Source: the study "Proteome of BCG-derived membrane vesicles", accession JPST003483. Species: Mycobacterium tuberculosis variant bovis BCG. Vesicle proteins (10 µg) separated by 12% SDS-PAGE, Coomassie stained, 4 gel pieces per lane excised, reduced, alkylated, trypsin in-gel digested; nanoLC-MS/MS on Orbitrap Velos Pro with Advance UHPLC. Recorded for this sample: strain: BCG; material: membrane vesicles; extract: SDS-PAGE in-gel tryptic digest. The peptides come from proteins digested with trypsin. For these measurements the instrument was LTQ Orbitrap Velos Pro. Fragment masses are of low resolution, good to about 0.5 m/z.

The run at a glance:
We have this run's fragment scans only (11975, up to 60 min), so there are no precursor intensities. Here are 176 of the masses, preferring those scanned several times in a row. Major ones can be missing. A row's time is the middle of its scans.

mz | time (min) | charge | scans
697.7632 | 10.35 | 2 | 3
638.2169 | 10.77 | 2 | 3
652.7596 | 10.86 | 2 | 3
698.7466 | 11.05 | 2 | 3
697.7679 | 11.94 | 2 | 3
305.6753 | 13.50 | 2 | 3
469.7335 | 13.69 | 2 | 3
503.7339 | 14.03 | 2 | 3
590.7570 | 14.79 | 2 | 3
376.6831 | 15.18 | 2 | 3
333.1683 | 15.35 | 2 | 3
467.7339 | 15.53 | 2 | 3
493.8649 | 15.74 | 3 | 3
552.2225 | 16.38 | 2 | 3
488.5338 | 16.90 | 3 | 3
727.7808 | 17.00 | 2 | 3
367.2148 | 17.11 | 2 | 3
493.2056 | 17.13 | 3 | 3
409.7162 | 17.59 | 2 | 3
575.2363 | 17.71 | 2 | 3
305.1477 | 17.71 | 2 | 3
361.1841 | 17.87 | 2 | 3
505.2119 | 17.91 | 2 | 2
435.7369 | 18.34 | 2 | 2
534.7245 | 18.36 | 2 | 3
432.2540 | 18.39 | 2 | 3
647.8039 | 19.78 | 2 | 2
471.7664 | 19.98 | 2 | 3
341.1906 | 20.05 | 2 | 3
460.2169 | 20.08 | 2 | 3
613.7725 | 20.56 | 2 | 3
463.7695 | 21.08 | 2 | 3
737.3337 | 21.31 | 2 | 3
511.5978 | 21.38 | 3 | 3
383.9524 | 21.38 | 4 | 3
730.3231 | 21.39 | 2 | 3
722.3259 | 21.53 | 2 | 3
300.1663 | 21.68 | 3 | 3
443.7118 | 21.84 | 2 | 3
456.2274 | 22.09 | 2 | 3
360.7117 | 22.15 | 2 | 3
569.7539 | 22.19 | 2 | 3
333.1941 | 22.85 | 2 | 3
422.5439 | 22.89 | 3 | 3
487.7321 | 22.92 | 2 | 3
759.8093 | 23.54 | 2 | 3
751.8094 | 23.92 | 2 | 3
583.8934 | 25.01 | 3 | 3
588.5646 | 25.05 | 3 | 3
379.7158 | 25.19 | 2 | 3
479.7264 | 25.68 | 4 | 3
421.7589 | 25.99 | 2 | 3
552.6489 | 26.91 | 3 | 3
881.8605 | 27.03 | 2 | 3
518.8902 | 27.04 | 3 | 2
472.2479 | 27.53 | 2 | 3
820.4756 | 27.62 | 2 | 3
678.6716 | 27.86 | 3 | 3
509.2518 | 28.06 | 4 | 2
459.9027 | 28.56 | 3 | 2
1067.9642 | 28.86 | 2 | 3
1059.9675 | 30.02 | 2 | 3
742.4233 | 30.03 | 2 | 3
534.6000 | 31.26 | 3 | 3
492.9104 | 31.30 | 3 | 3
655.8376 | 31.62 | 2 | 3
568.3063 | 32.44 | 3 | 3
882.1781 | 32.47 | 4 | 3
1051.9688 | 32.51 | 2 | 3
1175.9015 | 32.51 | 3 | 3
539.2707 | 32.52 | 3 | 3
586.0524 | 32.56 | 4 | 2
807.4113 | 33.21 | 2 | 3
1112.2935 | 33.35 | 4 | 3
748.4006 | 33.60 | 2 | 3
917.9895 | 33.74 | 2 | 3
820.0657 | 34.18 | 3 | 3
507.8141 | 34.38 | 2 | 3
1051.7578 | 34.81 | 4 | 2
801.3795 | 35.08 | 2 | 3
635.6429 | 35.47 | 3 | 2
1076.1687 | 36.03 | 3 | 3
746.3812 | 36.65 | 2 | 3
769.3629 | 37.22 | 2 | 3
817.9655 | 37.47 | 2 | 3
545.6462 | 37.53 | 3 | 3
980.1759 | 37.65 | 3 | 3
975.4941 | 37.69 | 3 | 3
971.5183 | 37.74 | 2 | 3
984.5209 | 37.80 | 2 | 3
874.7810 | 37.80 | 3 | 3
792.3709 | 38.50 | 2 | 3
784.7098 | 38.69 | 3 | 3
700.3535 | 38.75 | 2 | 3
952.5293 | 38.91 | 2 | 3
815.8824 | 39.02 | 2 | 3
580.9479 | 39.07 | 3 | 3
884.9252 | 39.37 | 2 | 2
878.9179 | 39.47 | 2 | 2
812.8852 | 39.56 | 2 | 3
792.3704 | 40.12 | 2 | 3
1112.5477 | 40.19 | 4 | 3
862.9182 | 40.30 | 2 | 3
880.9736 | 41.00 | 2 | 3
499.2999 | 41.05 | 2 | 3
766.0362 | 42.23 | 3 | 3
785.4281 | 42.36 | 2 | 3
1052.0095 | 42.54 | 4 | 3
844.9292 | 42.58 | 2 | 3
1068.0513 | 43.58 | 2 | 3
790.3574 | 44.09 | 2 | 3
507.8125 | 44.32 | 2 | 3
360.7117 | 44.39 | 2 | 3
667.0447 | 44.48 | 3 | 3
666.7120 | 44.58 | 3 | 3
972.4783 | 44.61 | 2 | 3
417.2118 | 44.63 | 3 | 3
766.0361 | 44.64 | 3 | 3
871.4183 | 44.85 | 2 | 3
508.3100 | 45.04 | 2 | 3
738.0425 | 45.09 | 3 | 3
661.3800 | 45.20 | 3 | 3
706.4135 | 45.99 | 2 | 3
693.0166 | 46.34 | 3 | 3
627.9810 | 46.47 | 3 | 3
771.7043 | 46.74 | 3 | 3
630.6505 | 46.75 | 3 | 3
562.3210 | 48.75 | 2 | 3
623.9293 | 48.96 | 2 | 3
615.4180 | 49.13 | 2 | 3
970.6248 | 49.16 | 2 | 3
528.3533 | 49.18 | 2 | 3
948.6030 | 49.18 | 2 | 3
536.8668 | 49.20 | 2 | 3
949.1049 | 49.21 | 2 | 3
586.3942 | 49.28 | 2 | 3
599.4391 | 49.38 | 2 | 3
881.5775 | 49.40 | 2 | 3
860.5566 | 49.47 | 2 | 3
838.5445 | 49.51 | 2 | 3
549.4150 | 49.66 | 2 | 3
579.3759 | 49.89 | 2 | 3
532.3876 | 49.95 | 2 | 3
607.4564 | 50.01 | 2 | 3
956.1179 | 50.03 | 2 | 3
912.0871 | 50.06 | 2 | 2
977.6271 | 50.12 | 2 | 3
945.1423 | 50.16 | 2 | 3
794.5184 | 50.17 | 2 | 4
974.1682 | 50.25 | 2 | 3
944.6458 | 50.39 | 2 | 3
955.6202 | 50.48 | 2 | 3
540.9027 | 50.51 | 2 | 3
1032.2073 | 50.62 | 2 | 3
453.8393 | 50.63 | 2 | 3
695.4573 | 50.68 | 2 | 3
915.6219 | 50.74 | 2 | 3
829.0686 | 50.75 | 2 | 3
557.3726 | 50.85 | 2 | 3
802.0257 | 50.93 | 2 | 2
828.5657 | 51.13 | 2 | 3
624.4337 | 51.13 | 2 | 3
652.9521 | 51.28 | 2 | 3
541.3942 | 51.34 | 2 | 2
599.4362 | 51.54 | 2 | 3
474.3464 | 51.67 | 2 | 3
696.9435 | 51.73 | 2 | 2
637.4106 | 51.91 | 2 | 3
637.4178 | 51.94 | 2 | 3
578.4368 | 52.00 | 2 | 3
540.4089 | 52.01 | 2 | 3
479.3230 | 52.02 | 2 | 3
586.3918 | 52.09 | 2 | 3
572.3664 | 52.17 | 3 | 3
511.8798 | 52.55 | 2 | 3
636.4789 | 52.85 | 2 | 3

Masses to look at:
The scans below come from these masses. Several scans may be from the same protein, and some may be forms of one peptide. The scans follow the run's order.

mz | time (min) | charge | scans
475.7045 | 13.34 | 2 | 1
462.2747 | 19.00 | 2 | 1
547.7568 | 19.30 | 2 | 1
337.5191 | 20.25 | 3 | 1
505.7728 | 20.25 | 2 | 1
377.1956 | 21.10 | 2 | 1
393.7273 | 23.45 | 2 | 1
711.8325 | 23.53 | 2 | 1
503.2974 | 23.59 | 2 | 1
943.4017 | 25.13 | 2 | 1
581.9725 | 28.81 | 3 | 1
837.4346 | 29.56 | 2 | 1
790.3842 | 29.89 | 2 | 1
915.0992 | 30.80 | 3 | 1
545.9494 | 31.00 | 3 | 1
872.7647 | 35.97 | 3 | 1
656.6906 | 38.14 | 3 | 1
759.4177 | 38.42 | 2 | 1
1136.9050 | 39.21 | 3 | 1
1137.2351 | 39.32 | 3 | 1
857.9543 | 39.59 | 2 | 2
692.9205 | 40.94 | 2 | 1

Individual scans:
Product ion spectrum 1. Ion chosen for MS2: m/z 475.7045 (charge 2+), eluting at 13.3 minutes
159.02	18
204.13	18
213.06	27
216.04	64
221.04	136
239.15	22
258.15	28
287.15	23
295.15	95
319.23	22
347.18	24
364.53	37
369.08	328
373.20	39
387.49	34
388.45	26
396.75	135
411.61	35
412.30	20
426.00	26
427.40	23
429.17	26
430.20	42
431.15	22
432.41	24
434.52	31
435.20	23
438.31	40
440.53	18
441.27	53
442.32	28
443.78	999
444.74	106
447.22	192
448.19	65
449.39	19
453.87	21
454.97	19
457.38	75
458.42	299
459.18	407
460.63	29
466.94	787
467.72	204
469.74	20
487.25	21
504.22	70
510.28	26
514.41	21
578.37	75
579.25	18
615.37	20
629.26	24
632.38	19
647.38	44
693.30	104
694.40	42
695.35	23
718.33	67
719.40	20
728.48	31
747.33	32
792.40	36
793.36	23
First choice: SAVDHM(ox)M(ox)K (high, 95%)
From: Short-chain type dehydrogenase/reductase (CAB90_03910, A0A2I7WCU1)
Assigned peaks: 258.15 b3; 373.20 b4; 396.75 y6(2+); 441.27 y3; 466.94 precursor-18(2+); 510.28 b5; 578.37 y4; 579.25 y4 M+1; 693.30 y5; 694.40 y5 M+1; 792.40 y6; 793.36 y6 M+1

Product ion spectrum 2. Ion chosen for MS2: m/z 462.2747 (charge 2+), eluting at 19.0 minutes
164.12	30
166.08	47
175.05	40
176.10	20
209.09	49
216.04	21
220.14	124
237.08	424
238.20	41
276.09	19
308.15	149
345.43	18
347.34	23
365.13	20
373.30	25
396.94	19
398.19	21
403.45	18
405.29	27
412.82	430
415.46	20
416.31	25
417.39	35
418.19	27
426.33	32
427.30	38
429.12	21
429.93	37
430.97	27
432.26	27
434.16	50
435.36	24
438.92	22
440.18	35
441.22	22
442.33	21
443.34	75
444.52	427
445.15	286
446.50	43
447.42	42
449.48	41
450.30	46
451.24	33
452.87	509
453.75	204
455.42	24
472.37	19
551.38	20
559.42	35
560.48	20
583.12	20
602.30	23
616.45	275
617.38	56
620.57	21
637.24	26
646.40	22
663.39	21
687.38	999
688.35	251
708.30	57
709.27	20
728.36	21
First choice: VHAGSVVVR (very high, 99%)
From: Manganese-exporting P-type ATPase (ctpC, P9WPT5)
Assigned peaks: 175.05 y1; 209.09 a2; 220.14 b2-17; 237.08 b2; 308.15 b3; 365.13 b4; 373.30 y3; 412.82 y8(2+); 434.16 b5-18; 452.87 precursor-18(2+); 551.38 b6; 616.45 y6; 617.38 y6 M+1; 687.38 y7; 688.35 y7 M+1

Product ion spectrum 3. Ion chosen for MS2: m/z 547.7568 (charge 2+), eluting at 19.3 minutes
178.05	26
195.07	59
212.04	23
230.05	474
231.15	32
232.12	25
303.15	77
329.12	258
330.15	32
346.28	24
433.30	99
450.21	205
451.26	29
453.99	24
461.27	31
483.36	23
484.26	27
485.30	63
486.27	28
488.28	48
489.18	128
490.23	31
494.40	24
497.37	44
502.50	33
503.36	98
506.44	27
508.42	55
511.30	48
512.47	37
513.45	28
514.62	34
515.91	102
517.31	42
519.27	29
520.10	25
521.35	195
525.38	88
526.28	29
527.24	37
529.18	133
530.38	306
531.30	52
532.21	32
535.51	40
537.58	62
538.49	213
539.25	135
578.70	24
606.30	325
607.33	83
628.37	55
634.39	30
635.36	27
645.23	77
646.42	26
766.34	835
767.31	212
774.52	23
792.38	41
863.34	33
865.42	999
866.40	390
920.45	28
First choice: TQVC(cam)GVM(ox)AGR (very high, 99%)
From: L-lysine-epsilon aminotransferase (lat, P9WQ77)
Assigned peaks: 212.04 b2-18; 230.05 b2; 232.12 y2; 303.15 y3; 329.12 b3; 433.30 y8(2+); 450.21 y4; 451.26 y4 M+1; 461.27 a4; 489.18 b4; 490.23 b4 M+1; 529.18 b5-17; 538.49 precursor-18(2+); 606.30 y6; 607.33 y6 M+1; 645.23 b6; 646.42 b6 M+1; 766.34 y7; 767.31 y7 M+1; 792.38 b7; 863.34 b8; 865.42 y8; 866.40 y8 M+1; 920.45 b9

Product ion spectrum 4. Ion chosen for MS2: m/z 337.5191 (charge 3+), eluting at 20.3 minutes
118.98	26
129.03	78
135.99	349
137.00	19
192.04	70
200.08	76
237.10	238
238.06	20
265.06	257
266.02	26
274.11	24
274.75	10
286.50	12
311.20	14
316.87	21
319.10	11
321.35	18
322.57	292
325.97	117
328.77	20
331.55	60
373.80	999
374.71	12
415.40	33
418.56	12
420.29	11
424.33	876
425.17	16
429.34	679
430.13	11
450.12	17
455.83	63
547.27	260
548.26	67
First choice: YTAKPGAFR (very high, 99%)
From: Encapsulin nanocompartment protein Rv1762c (Rv1762c, O06797)
Assigned peaks: 135.99 imm. Y; 237.10 a2; 265.06 b2; 274.11 y5(2+); 331.55 precursor-18(3+); 373.80 y7(2+); 415.40 y8-18(2+); 424.33 y8(2+); 547.27 y5; 548.26 y5 M+1

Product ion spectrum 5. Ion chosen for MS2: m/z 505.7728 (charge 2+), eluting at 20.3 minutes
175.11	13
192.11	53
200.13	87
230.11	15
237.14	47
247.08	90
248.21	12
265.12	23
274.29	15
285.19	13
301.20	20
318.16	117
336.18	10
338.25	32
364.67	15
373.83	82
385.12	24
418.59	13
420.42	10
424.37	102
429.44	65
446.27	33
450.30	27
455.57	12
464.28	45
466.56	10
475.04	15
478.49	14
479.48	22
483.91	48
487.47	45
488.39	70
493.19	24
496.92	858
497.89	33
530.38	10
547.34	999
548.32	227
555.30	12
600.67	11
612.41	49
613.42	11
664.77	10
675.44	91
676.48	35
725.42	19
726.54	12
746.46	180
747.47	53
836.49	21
The same neutral mass as scan 4, at another charge and at about the same time. Shared peaks include scan 4's b2, y5, y7(2+) and y8(2+).
First choice: YTAKPGAFR (very high, 99%)
From: Encapsulin nanocompartment protein Rv1762c (Rv1762c, O06797)
Assigned peaks: 237.14 a2; 247.08 b2-18; 265.12 b2; 318.16 b3-18; 338.25 y6(2+); 373.83 y7(2+); 424.37 y8(2+); 446.27 b4-18; 450.30 y4; 464.28 b4; 496.92 precursor-18(2+); 547.34 y5; 548.32 y5 M+1; 675.44 y6; 676.48 y6 M+1; 746.46 y7; 747.47 y7 M+1; 836.49 b8

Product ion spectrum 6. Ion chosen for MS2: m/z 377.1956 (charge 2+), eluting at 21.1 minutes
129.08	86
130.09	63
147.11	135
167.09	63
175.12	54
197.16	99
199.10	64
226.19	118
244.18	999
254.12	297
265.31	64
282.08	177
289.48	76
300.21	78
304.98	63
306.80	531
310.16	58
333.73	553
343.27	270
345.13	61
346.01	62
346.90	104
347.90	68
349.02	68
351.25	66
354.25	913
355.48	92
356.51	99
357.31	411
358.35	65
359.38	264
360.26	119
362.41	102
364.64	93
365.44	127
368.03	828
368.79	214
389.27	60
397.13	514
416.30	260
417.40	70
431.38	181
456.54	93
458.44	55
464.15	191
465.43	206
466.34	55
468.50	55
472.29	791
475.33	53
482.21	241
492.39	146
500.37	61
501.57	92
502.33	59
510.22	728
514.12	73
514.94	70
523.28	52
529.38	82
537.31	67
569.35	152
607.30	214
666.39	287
First choice: GHSLDPK (moderate, 65%) or something unlisted (very low, 35%)
From: methylmalonate-semialdehyde dehydrogenase (CoA acylating) (mmsA, A0A045J9H4), if the peptide is right
Assigned peaks: 129.08 y1-18; 147.11 y1; 167.09 a2; 226.19 y2-18; 244.18 y2; 254.12 a3; 282.08 b3; 368.03 precursor-18(2+); 472.29 y4; 482.21 a5; 510.22 b5; 607.30 b6

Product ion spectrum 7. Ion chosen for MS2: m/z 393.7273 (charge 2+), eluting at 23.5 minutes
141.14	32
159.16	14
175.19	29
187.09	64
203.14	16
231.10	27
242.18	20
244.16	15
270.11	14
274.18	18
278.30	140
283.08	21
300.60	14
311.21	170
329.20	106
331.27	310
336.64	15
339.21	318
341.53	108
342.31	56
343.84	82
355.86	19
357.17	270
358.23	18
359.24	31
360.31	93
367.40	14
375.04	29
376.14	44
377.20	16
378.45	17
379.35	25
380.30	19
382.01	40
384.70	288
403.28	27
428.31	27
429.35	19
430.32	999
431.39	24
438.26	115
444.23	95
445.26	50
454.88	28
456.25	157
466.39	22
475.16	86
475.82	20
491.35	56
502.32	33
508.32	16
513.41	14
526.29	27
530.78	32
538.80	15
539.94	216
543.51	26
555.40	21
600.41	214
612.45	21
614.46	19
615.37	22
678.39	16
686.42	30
First choice: ADGIVGVR (very high, 99%)
From: Encapsulin nanocompartment protein Rv1762c (Rv1762c, O06797)
Assigned peaks: 175.19 y1; 187.09 b2; 329.20 a4; 331.27 y3; 339.21 b4-18; 357.17 b4; 358.23 b4 M+1; 384.70 precursor-18(2+); 428.31 a5; 430.32 y4; 431.39 y4 M+1; 438.26 b5-18; 456.25 b5; 526.29 y5-17; 543.51 y5; 600.41 y6; 612.45 b7

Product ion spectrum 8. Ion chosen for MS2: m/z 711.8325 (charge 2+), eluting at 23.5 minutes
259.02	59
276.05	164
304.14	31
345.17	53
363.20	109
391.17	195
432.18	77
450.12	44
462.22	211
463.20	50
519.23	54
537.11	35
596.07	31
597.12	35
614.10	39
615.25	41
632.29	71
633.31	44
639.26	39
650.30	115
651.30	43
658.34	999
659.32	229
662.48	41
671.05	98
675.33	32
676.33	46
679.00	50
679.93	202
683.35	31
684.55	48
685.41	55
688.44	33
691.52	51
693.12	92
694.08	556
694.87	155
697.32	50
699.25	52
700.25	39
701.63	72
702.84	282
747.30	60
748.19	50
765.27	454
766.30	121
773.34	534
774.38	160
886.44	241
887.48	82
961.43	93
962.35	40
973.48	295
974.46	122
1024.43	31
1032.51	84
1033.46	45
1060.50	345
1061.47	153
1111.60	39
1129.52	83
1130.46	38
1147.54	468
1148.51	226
First choice: M(ox)QSSSLDPVASER (very high, 99%)
From: Encapsulin nanocompartment protein Rv1762c (Rv1762c, O06797)
Assigned peaks: 259.02 b2-17; 276.05 b2; 304.14 y2; 345.17 b3-18; 363.20 b3; 391.17 y3; 432.18 b4-18; 450.12 b4; 462.22 y4; 463.20 y4 M+1; 519.23 b5-18; 537.11 b5; 632.29 b6-18; 650.30 b6; 651.30 b6 M+1; 658.34 y6; 659.32 y6 M+1; 702.84 precursor-18(2+); 747.30 b7-18; 765.27 b7; 766.30 b7 M+1; 773.34 y7; 774.38 y7 M+1; 886.44 y8; 887.48 y8 M+1; 961.43 b9; 962.35 b9 M+1; 973.48 y9; 974.46 y9 M+1; 1032.51 b10; 1033.46 b10 M+1; 1060.50 y10; 1061.47 y10 M+1; 1129.52 y11-18; 1147.54 y11; 1148.51 y11 M+1

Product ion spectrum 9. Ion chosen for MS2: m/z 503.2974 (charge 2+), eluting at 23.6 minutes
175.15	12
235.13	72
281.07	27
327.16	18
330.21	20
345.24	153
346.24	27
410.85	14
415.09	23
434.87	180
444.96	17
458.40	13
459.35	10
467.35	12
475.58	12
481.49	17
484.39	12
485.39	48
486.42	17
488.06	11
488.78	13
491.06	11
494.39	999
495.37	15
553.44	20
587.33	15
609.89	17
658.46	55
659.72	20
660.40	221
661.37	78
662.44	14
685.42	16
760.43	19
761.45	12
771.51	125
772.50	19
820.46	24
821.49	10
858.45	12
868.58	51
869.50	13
First choice: HPLAEAVIR (high, 90%)
From: Manganese-exporting P-type ATPase (ctpC, P9WPT5)
Assigned peaks: 235.13 b2; 330.21 b3-18; 434.87 y8(2+); 494.39 precursor-18(2+); 658.46 y6; 771.51 y7; 772.50 y7 M+1; 868.58 y8; 869.50 y8 M+1

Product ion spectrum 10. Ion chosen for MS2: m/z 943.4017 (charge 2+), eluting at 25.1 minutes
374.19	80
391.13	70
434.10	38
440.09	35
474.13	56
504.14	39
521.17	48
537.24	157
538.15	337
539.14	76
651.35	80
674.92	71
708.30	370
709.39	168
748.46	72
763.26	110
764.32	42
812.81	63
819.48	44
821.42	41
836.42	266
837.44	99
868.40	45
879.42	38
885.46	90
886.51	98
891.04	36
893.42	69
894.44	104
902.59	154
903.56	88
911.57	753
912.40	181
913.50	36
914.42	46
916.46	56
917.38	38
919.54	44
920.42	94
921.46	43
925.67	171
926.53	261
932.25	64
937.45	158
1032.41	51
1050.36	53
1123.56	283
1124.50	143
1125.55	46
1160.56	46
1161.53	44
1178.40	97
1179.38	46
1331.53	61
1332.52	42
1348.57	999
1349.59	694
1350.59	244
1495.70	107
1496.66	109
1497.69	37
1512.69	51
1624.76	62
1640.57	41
First choice: NM(ox)EM(ox)PQWTQGNYQAR (very high, 99%)
From: Encapsulin nanocompartment protein Rv1762c (Rv1762c, O06797)
Assigned peaks: 391.13 b3; 521.17 b4-17; 537.24 y4; 538.15 b4; 539.14 b4 M+1; 651.35 y5; 674.92 y11(2+); 708.30 y6; 709.39 y6 M+1; 748.46 y12(2+); 763.26 b6; 764.32 b6 M+1; 812.81 y13(2+); 836.42 y7; 837.44 y7 M+1; 886.51 y14(2+); 919.54 y8-18; 920.42 y8-17; 921.46 y8-17 M+1; 932.25 b7-17; 937.45 y8; 1032.41 b8-18; 1050.36 b8; 1123.56 y9; 1124.50 y9 M+1; 1160.56 b9-18; 1178.40 b9; 1179.38 b9 M+1; 1348.57 y11; 1495.70 y12; 1496.66 y12 M+1; 1512.69 b12; 1624.76 y13; 1640.57 b13

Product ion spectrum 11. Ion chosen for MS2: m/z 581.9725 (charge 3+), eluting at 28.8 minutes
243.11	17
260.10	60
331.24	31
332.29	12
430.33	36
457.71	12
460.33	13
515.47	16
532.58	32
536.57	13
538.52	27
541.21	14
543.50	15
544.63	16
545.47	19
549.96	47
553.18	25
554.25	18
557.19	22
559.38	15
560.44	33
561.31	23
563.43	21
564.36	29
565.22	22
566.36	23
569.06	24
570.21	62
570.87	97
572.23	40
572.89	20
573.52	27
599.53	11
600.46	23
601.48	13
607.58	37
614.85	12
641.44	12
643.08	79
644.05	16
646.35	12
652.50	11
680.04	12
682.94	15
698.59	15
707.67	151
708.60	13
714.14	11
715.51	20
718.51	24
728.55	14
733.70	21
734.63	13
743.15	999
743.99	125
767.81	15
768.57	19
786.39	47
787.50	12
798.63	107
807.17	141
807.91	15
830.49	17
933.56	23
First choice: MQAEADALKADGIVGVR (very high, 99%)
From: Encapsulin nanocompartment protein Rv1762c (Rv1762c, O06797)
Assigned peaks: 260.10 b2; 430.33 y4; 549.96 y11(2+); 572.89 b11(2+); 600.46 y6; 607.58 y12(2+); 643.08 y13(2+); 707.67 y14(2+) or b14(2+); 743.15 y15(2+); 786.39 y8; 787.50 y8 M+1; 798.63 y16-17(2+); 807.17 y16(2+)

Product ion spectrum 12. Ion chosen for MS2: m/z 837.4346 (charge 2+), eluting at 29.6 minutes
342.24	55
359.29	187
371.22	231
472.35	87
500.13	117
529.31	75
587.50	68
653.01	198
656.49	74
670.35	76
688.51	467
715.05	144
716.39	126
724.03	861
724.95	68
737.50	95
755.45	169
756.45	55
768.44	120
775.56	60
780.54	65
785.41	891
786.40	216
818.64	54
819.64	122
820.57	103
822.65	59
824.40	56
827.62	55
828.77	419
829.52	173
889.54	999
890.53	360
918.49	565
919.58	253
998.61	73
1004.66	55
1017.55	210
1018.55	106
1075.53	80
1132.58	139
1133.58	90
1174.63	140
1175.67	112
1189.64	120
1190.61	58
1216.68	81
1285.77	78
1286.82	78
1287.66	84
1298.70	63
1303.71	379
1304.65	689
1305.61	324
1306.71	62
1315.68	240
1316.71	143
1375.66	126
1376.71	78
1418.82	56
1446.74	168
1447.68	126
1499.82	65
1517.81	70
First choice: RVDEVADNVFAVPSR (very high, 99%)
From: L-lysine-epsilon aminotransferase (lat, P9WQ77)
Assigned peaks: 342.24 y3-17; 359.29 y3; 371.22 b3; 472.35 a4; 500.13 b4; 529.31 y5; 670.35 b6; 768.44 b7-17; 775.56 y7; 785.41 b7; 786.40 b7 M+1; 828.77 precursor-18(2+); 889.54 y8; 890.53 y8 M+1; 998.61 b9; 1004.66 y9; 1075.53 y10; 1174.63 y11; 1175.67 y11 M+1; 1216.68 b11; 1285.77 y12-18; 1287.66 a12; 1298.70 b12-17; 1303.71 y12; 1315.68 b12; 1316.71 b12 M+1; 1418.82 y13; 1517.81 y14

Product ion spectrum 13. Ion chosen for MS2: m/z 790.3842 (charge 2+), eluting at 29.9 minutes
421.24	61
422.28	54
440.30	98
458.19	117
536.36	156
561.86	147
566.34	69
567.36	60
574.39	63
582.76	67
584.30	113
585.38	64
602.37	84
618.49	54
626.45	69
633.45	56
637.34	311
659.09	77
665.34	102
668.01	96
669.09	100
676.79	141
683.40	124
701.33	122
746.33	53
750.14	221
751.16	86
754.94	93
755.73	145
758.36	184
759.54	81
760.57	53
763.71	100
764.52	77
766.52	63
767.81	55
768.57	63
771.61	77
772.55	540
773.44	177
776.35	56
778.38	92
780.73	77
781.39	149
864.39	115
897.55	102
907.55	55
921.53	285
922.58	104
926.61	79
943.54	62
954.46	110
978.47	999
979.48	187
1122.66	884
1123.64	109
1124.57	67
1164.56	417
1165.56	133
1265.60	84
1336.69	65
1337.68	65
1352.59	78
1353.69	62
First choice: LNSTWGGNLTDM(ox)VR (very high, 99%)
From: L-lysine-epsilon aminotransferase (lat, P9WQ77)
Assigned peaks: 421.24 y3; 536.36 y4; 574.39 a5; 582.76 y10(2+); 584.30 b5-18; 602.37 b5; 633.45 y11(2+); 637.34 y5; 668.01 y12-18(2+); 676.79 y12(2+); 781.39 precursor-18(2+); 864.39 y7; 921.53 y8; 922.58 y8 M+1; 943.54 b9; 978.47 y9; 979.48 y9 M+1; 1164.56 y10; 1165.56 y10 M+1; 1265.60 y11; 1352.59 y12; 1353.69 y12 M+1

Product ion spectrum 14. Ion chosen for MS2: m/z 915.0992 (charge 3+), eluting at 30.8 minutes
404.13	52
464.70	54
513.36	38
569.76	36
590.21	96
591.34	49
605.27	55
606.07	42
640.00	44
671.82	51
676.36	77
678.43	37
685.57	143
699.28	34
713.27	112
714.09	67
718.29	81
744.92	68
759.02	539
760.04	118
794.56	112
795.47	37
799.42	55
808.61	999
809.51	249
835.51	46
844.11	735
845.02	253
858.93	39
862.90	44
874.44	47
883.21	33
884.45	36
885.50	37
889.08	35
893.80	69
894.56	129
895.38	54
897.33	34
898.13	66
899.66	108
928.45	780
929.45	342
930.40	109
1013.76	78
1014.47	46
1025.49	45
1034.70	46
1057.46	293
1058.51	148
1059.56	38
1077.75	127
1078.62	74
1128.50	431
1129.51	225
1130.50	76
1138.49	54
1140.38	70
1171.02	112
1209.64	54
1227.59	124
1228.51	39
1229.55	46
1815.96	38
First choice: AAFETRPHDIAC(cam)FVAEPIQGEGGDR (very high, 99%)
From: L-lysine-epsilon aminotransferase (lat, P9WQ77)
Assigned peaks: 404.13 y4; 464.70 y9(2+); 513.36 b9(2+); 569.76 b10(2+); 590.21 y6; 591.34 y6 M+1; 676.36 b6; 685.57 b12(2+); 718.29 y7; 759.02 b13(2+); 794.56 y15-18(2+); 808.61 b14(2+); 844.11 b15(2+); 899.66 b16-18(2+); 928.45 y9; 929.45 y9 M+1; 1013.76 b18(2+); 1025.49 b9; 1034.70 y19(2+); 1057.46 y10; 1058.51 y10 M+1; 1077.75 b19(2+); 1128.50 y11; 1129.51 y11 M+1; 1138.49 b10; 1171.02 b21(2+); 1209.64 b11

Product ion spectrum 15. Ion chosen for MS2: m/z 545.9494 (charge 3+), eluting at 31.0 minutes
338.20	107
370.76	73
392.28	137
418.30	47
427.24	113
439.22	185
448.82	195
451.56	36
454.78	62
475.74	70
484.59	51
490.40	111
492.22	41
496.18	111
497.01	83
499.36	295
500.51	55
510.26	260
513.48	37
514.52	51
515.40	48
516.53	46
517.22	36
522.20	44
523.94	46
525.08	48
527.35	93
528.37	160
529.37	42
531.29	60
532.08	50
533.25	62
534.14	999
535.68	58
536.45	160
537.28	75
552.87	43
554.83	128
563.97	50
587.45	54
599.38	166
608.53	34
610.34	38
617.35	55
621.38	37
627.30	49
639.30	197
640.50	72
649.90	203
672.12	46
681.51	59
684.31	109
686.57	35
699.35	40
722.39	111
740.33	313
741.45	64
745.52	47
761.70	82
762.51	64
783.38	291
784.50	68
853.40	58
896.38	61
First choice: QQQELGVLTEATYR (very high, 99%)
From: Encapsulin nanocompartment protein Rv1762c (Rv1762c, O06797)
Assigned peaks: 338.20 y2; 392.28 b7(2+); 427.24 y7(2+); 439.22 y3; 448.82 b8(2+); 490.40 b9-18(2+); 492.22 y4-18; 496.18 b4-18; 499.36 b9(2+); 510.26 y4; 554.83 b10-18(2+); 599.38 b11(2+); 627.30 b5; 639.30 y5; 649.90 b12(2+); 684.31 b6; 722.39 b13-18(2+) or y6-18; 740.33 y6; 741.45 y6 M+1; 783.38 b7; 784.50 b7 M+1; 853.40 y7; 896.38 b8

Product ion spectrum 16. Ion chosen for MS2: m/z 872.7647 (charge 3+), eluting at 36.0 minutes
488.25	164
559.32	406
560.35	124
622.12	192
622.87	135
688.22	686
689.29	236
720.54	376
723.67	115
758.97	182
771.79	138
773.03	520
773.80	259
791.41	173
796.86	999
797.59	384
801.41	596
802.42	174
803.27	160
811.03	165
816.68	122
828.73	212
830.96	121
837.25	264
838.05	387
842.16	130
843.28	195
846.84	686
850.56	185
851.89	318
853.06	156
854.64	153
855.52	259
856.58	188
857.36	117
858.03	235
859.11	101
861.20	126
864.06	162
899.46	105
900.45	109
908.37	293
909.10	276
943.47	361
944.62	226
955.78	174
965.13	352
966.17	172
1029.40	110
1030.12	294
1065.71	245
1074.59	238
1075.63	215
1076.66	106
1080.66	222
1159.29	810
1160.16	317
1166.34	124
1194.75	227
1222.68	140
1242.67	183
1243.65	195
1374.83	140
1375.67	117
First choice: IDAPYM(ox)RPGLDEPAMAALEAEALR (very high, 99%)
From: L-lysine-epsilon aminotransferase (lat, P9WQ77)
Assigned peaks: 488.25 y4; 559.32 y5; 560.35 y5 M+1; 622.12 y12(2+); 688.22 y6 or b12(2+); 771.79 b14(2+); 773.03 y21(3+); 796.86 y22(3+); 801.41 y7; 802.42 y7 M+1; 864.06 b16-18(2+); 899.46 b17-18(2+); 908.37 b17(2+); 943.47 y9; 944.62 y9 M+1; 955.78 y18(2+) or b18-18(2+); 965.13 b18(2+); 1029.40 b19(2+) or y19(2+); 1074.59 y10; 1159.29 y21(2+); 1194.75 y22(2+); 1242.67 y12

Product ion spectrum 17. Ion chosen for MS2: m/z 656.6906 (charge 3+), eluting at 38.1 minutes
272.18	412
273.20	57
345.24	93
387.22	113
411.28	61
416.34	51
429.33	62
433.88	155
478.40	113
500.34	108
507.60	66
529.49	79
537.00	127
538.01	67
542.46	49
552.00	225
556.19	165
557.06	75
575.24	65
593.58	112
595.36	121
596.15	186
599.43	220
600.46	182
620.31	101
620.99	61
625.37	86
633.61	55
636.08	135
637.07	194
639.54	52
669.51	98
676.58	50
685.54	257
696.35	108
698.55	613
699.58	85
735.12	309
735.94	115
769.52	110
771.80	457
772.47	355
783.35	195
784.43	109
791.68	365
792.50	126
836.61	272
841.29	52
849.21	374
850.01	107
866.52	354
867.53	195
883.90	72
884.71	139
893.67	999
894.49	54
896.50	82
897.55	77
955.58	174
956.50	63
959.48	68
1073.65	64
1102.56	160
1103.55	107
First choice: ARLDELAADFPAVVLDPR (very high, 99%)
From: L-lysine-epsilon aminotransferase (lat, P9WQ77)
Assigned peaks: 272.18 y2; 387.22 y3; 433.88 y8(2+); 478.40 b9(2+); 500.34 y4; 507.60 y9(2+); 552.00 b10(2+); 599.43 y5; 636.08 y12(2+) or b12(2+); 676.58 b13-18(2+); 685.54 b13(2+); 698.55 y6 or b6; 735.12 b14(2+); 769.52 y7 or b7; 791.68 b15(2+); 849.21 b16(2+); 866.52 y8; 867.53 y8 M+1; 955.58 b9; 956.50 b9 M+1; 1102.56 b10; 1103.55 b10 M+1

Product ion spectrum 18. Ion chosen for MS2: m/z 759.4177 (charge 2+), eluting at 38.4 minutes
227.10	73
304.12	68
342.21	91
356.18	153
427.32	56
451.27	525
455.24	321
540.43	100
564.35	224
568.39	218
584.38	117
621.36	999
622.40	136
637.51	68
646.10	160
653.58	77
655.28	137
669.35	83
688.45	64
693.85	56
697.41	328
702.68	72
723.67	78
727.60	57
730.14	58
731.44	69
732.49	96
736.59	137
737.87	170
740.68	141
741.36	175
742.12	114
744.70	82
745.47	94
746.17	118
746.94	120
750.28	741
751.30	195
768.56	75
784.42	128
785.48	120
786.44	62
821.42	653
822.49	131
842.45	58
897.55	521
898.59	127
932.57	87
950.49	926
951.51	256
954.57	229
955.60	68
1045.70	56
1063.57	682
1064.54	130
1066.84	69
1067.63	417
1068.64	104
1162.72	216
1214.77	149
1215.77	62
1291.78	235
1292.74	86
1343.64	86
First choice: ILEVIEAEGLFER (very high, 99%)
From: L-lysine-epsilon aminotransferase (lat, P9WQ77)
Assigned peaks: 227.10 b2; 304.12 y2; 356.18 b3; 427.32 a4; 451.27 y3; 455.24 b4; 540.43 a5; 564.35 y4; 568.39 b5; 621.36 y5; 622.40 y5 M+1; 637.51 y11-18(2+); 693.85 y12-18(2+); 697.41 b6; 732.49 y6-18; 768.56 b7; 821.42 y7; 822.49 y7 M+1; 897.55 b8; 898.59 b8 M+1; 932.57 y8-18; 950.49 y8; 951.51 y8 M+1; 954.57 b9; 955.60 b9 M+1; 1045.70 y9-18; 1063.57 y9; 1064.54 y9 M+1; 1067.63 b10; 1068.64 b10 M+1; 1162.72 y10; 1214.77 b11; 1215.77 b11 M+1; 1291.78 y11; 1292.74 y11 M+1; 1343.64 b12

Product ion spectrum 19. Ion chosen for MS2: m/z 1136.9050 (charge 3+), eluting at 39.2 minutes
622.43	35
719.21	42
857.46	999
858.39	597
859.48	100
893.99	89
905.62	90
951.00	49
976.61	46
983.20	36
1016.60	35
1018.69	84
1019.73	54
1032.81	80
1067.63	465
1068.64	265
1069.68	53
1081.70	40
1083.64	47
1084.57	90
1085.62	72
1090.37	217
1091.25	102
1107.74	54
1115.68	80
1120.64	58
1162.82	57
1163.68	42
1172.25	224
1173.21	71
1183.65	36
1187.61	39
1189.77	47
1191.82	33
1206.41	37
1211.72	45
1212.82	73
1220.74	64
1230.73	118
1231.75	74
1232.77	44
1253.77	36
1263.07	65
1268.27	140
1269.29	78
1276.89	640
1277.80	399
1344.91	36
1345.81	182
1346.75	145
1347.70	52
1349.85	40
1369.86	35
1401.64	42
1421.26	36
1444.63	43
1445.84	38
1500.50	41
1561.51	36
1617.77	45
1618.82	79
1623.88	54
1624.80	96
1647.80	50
First choice: KLGIPVIAILDTNC(cam)DPDEVDYPIPGNDDAIR (high, 90%)
From: Small ribosomal subunit protein uS2 (rpsB, P9WH39)
Assigned peaks: 857.46 y8; 858.39 y8 M+1; 905.62 b9; 951.00 y17(2+); 983.20 b18(2+); 1018.69 b10; 1019.73 b10 M+1; 1032.81 b19(2+); 1067.63 y10; 1068.64 y10 M+1; 1090.37 b20(2+); 1115.68 b11-18; 1230.73 y11; 1231.75 y11 M+1; 1276.89 b23(2+); 1345.81 y12; 1346.75 y12 M+1; 1444.63 y13; 1561.51 b29(2+); 1617.77 b30(2+); 1623.88 b15

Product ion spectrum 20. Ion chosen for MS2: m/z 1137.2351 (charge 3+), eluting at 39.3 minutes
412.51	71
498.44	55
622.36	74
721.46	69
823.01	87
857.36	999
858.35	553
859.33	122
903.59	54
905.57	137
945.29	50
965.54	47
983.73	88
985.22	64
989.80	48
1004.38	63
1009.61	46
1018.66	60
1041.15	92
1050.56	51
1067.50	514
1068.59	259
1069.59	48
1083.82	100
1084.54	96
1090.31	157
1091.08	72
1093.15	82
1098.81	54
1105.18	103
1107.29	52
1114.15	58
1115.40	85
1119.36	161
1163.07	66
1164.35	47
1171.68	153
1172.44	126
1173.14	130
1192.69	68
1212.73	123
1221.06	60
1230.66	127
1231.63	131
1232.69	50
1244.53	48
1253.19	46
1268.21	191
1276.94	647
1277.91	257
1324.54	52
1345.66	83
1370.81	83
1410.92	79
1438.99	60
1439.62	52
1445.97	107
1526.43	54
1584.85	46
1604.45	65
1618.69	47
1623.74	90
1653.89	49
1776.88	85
Against scan 19, this peptide measures about 0.99 Da heavier. Recurring here: that scan's b9, b10, b20(2+), b23(2+), y8, y10, y11 and y12.
First choice: KLGIPVIAILDTN(deam)C(cam)DPDEVDYPIPGNDDAIR (low, 60%) or KLGIPVIAILDTNC(cam)DPDEVDYPIPGNDDAIR as its M+1 isotope (very low, 10%) or something unlisted (very low, 30%)
From: Small ribosomal subunit protein uS2 (rpsB, P9WH39), if the peptide is right
Assigned peaks for the leading candidate: 721.46 b7; 857.36 y8; 858.35 y8 M+1; 905.57 b9; 983.73 b18(2+); 1018.66 b10; 1050.56 y10-17; 1067.50 y10; 1068.59 y10 M+1; 1090.31 b20(2+); 1163.07 b21-18(2+); 1230.66 y11; 1253.19 y22(2+); 1268.21 b23-18(2+); 1276.94 b23(2+); 1345.66 y12; 1526.43 b28(2+); 1584.85 y29(2+)

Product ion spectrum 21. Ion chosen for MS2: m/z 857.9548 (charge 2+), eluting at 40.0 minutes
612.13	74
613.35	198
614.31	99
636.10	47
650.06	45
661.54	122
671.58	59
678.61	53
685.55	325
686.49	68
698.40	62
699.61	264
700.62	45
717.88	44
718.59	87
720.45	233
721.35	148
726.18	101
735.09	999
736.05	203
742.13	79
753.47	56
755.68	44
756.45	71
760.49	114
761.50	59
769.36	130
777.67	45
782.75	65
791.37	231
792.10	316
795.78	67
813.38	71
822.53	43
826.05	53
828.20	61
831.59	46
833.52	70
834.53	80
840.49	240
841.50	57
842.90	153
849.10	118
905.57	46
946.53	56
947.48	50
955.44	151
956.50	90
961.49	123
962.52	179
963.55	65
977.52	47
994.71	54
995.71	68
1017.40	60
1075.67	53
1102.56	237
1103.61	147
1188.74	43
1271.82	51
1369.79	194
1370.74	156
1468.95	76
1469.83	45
Compared with scan 17, this peptide measures about 253.15 Da lighter. Shared peaks include scan 17's b9, b10, b13(2+) and b14(2+). Shifted by that mass: scan 17's y8 to 613.35 (y6 here).
First choice: ARLDELAADFPAVVLD (very high, 99%)
From: L-lysine-epsilon aminotransferase (lat, P9WQ77)
Assigned peaks: 613.35 y6; 614.31 y6 M+1; 685.55 b13(2+); 698.40 b6; 735.09 b14(2+); 760.49 y7; 761.50 y7 M+1; 769.36 b7; 840.49 b8; 841.50 b8 M+1; 849.10 precursor-18(2+); 946.53 y9; 955.44 b9; 956.50 b9 M+1; 1102.56 b10; 1103.61 b10 M+1; 1369.79 b13; 1370.74 b13 M+1

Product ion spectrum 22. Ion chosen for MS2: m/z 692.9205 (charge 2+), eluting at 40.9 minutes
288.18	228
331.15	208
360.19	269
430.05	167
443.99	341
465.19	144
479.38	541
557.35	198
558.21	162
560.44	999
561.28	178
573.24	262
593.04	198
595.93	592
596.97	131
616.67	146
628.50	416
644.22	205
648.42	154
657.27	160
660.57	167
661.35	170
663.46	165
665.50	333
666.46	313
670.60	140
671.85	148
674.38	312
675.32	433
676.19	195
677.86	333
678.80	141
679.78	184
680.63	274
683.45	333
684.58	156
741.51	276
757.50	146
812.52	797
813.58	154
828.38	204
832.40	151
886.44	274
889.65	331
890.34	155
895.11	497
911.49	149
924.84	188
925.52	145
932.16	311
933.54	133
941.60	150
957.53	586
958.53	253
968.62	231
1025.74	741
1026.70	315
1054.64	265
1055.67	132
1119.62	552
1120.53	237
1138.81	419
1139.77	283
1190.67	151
First choice: M(ox)VIGGVALALLGVR (very high, 99%)
From: Manganese-exporting P-type ATPase (ctpC, P9WPT5)
Assigned peaks: 331.15 y3; 360.19 b3; 557.35 y5; 573.24 b6; 628.50 y6; 644.22 b7; 741.51 y7; 757.50 b8; 812.52 y8; 813.58 y8 M+1; 828.38 b9; 911.49 y9; 941.60 b10; 968.62 y10; 1025.74 y11; 1026.70 y11 M+1; 1054.64 b11; 1055.67 b11 M+1; 1138.81 y12; 1139.77 y12 M+1

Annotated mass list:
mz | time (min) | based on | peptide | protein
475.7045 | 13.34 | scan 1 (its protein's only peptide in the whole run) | SAVDHM(ox)M(ox)K | Short-chain type dehydrogenase/reductase (A0A2I7WCU1) (rests on one peptide)
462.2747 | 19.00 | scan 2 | VHAGSVVVR | ctpC
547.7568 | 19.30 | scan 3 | TQVC(cam)GVM(ox)AGR | lat
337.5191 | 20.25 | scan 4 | YTAKPGAFR | Rv1762c
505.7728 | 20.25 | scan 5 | YTAKPGAFR | Rv1762c
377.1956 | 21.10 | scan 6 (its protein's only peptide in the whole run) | GHSLDPK (uncertain) | mmsA, if the peptide is right (rests on one peptide)
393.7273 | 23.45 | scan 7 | ADGIVGVR | Rv1762c
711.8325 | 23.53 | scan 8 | M(ox)QSSSLDPVASER | Rv1762c
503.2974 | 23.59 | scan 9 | HPLAEAVIR | ctpC
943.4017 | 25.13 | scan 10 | NM(ox)EM(ox)PQWTQGNYQAR | Rv1762c
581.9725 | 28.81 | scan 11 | MQAEADALKADGIVGVR | Rv1762c
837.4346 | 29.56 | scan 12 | RVDEVADNVFAVPSR | lat
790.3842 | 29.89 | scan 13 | LNSTWGGNLTDM(ox)VR | lat
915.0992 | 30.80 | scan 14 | AAFETRPHDIAC(cam)FVAEPIQGEGGDR | lat
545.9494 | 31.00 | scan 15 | QQQELGVLTEATYR | Rv1762c
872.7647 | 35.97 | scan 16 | IDAPYM(ox)RPGLDEPAMAALEAEALR | lat
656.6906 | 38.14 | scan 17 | ARLDELAADFPAVVLDPR | lat
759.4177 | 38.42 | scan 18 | ILEVIEAEGLFER | lat
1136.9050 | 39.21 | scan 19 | KLGIPVIAILDTNC(cam)DPDEVDYPIPGNDDAIR | rpsB
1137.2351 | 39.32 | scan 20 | KLGIPVIAILDTN(deam)C(cam)DPDEVDYPIPGNDDAIR (uncertain) | rpsB, if the peptide is right
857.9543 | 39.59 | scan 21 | ARLDELAADFPAVVLD | lat
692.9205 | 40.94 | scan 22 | M(ox)VIGGVALALLGVR | ctpC

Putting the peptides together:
- Scans 2, 9 and 22: 3 peptides of Manganese-exporting P-type ATPase (ctpC, P9WPT5). These scans cover residues 99-112, 283-291 and 448-456 of its 718 residues.
- Scans 3, 12, 13, 14, 16, 17, 18 and 21: 8 peptides of L-lysine-epsilon aminotransferase (lat, P9WQ77). These scans cover residues 196-219, 223-247, 302-340, 344-356 and 366-383 of its 449 residues.
- Scans 4, 5, 7, 8, 10, 11 and 15: 6 peptides of Encapsulin nanocompartment protein Rv1762c (Rv1762c, O06797). These scans cover residues 1-13, 61-74, 83-99, 123-131 and 184-198 of its 262 residues.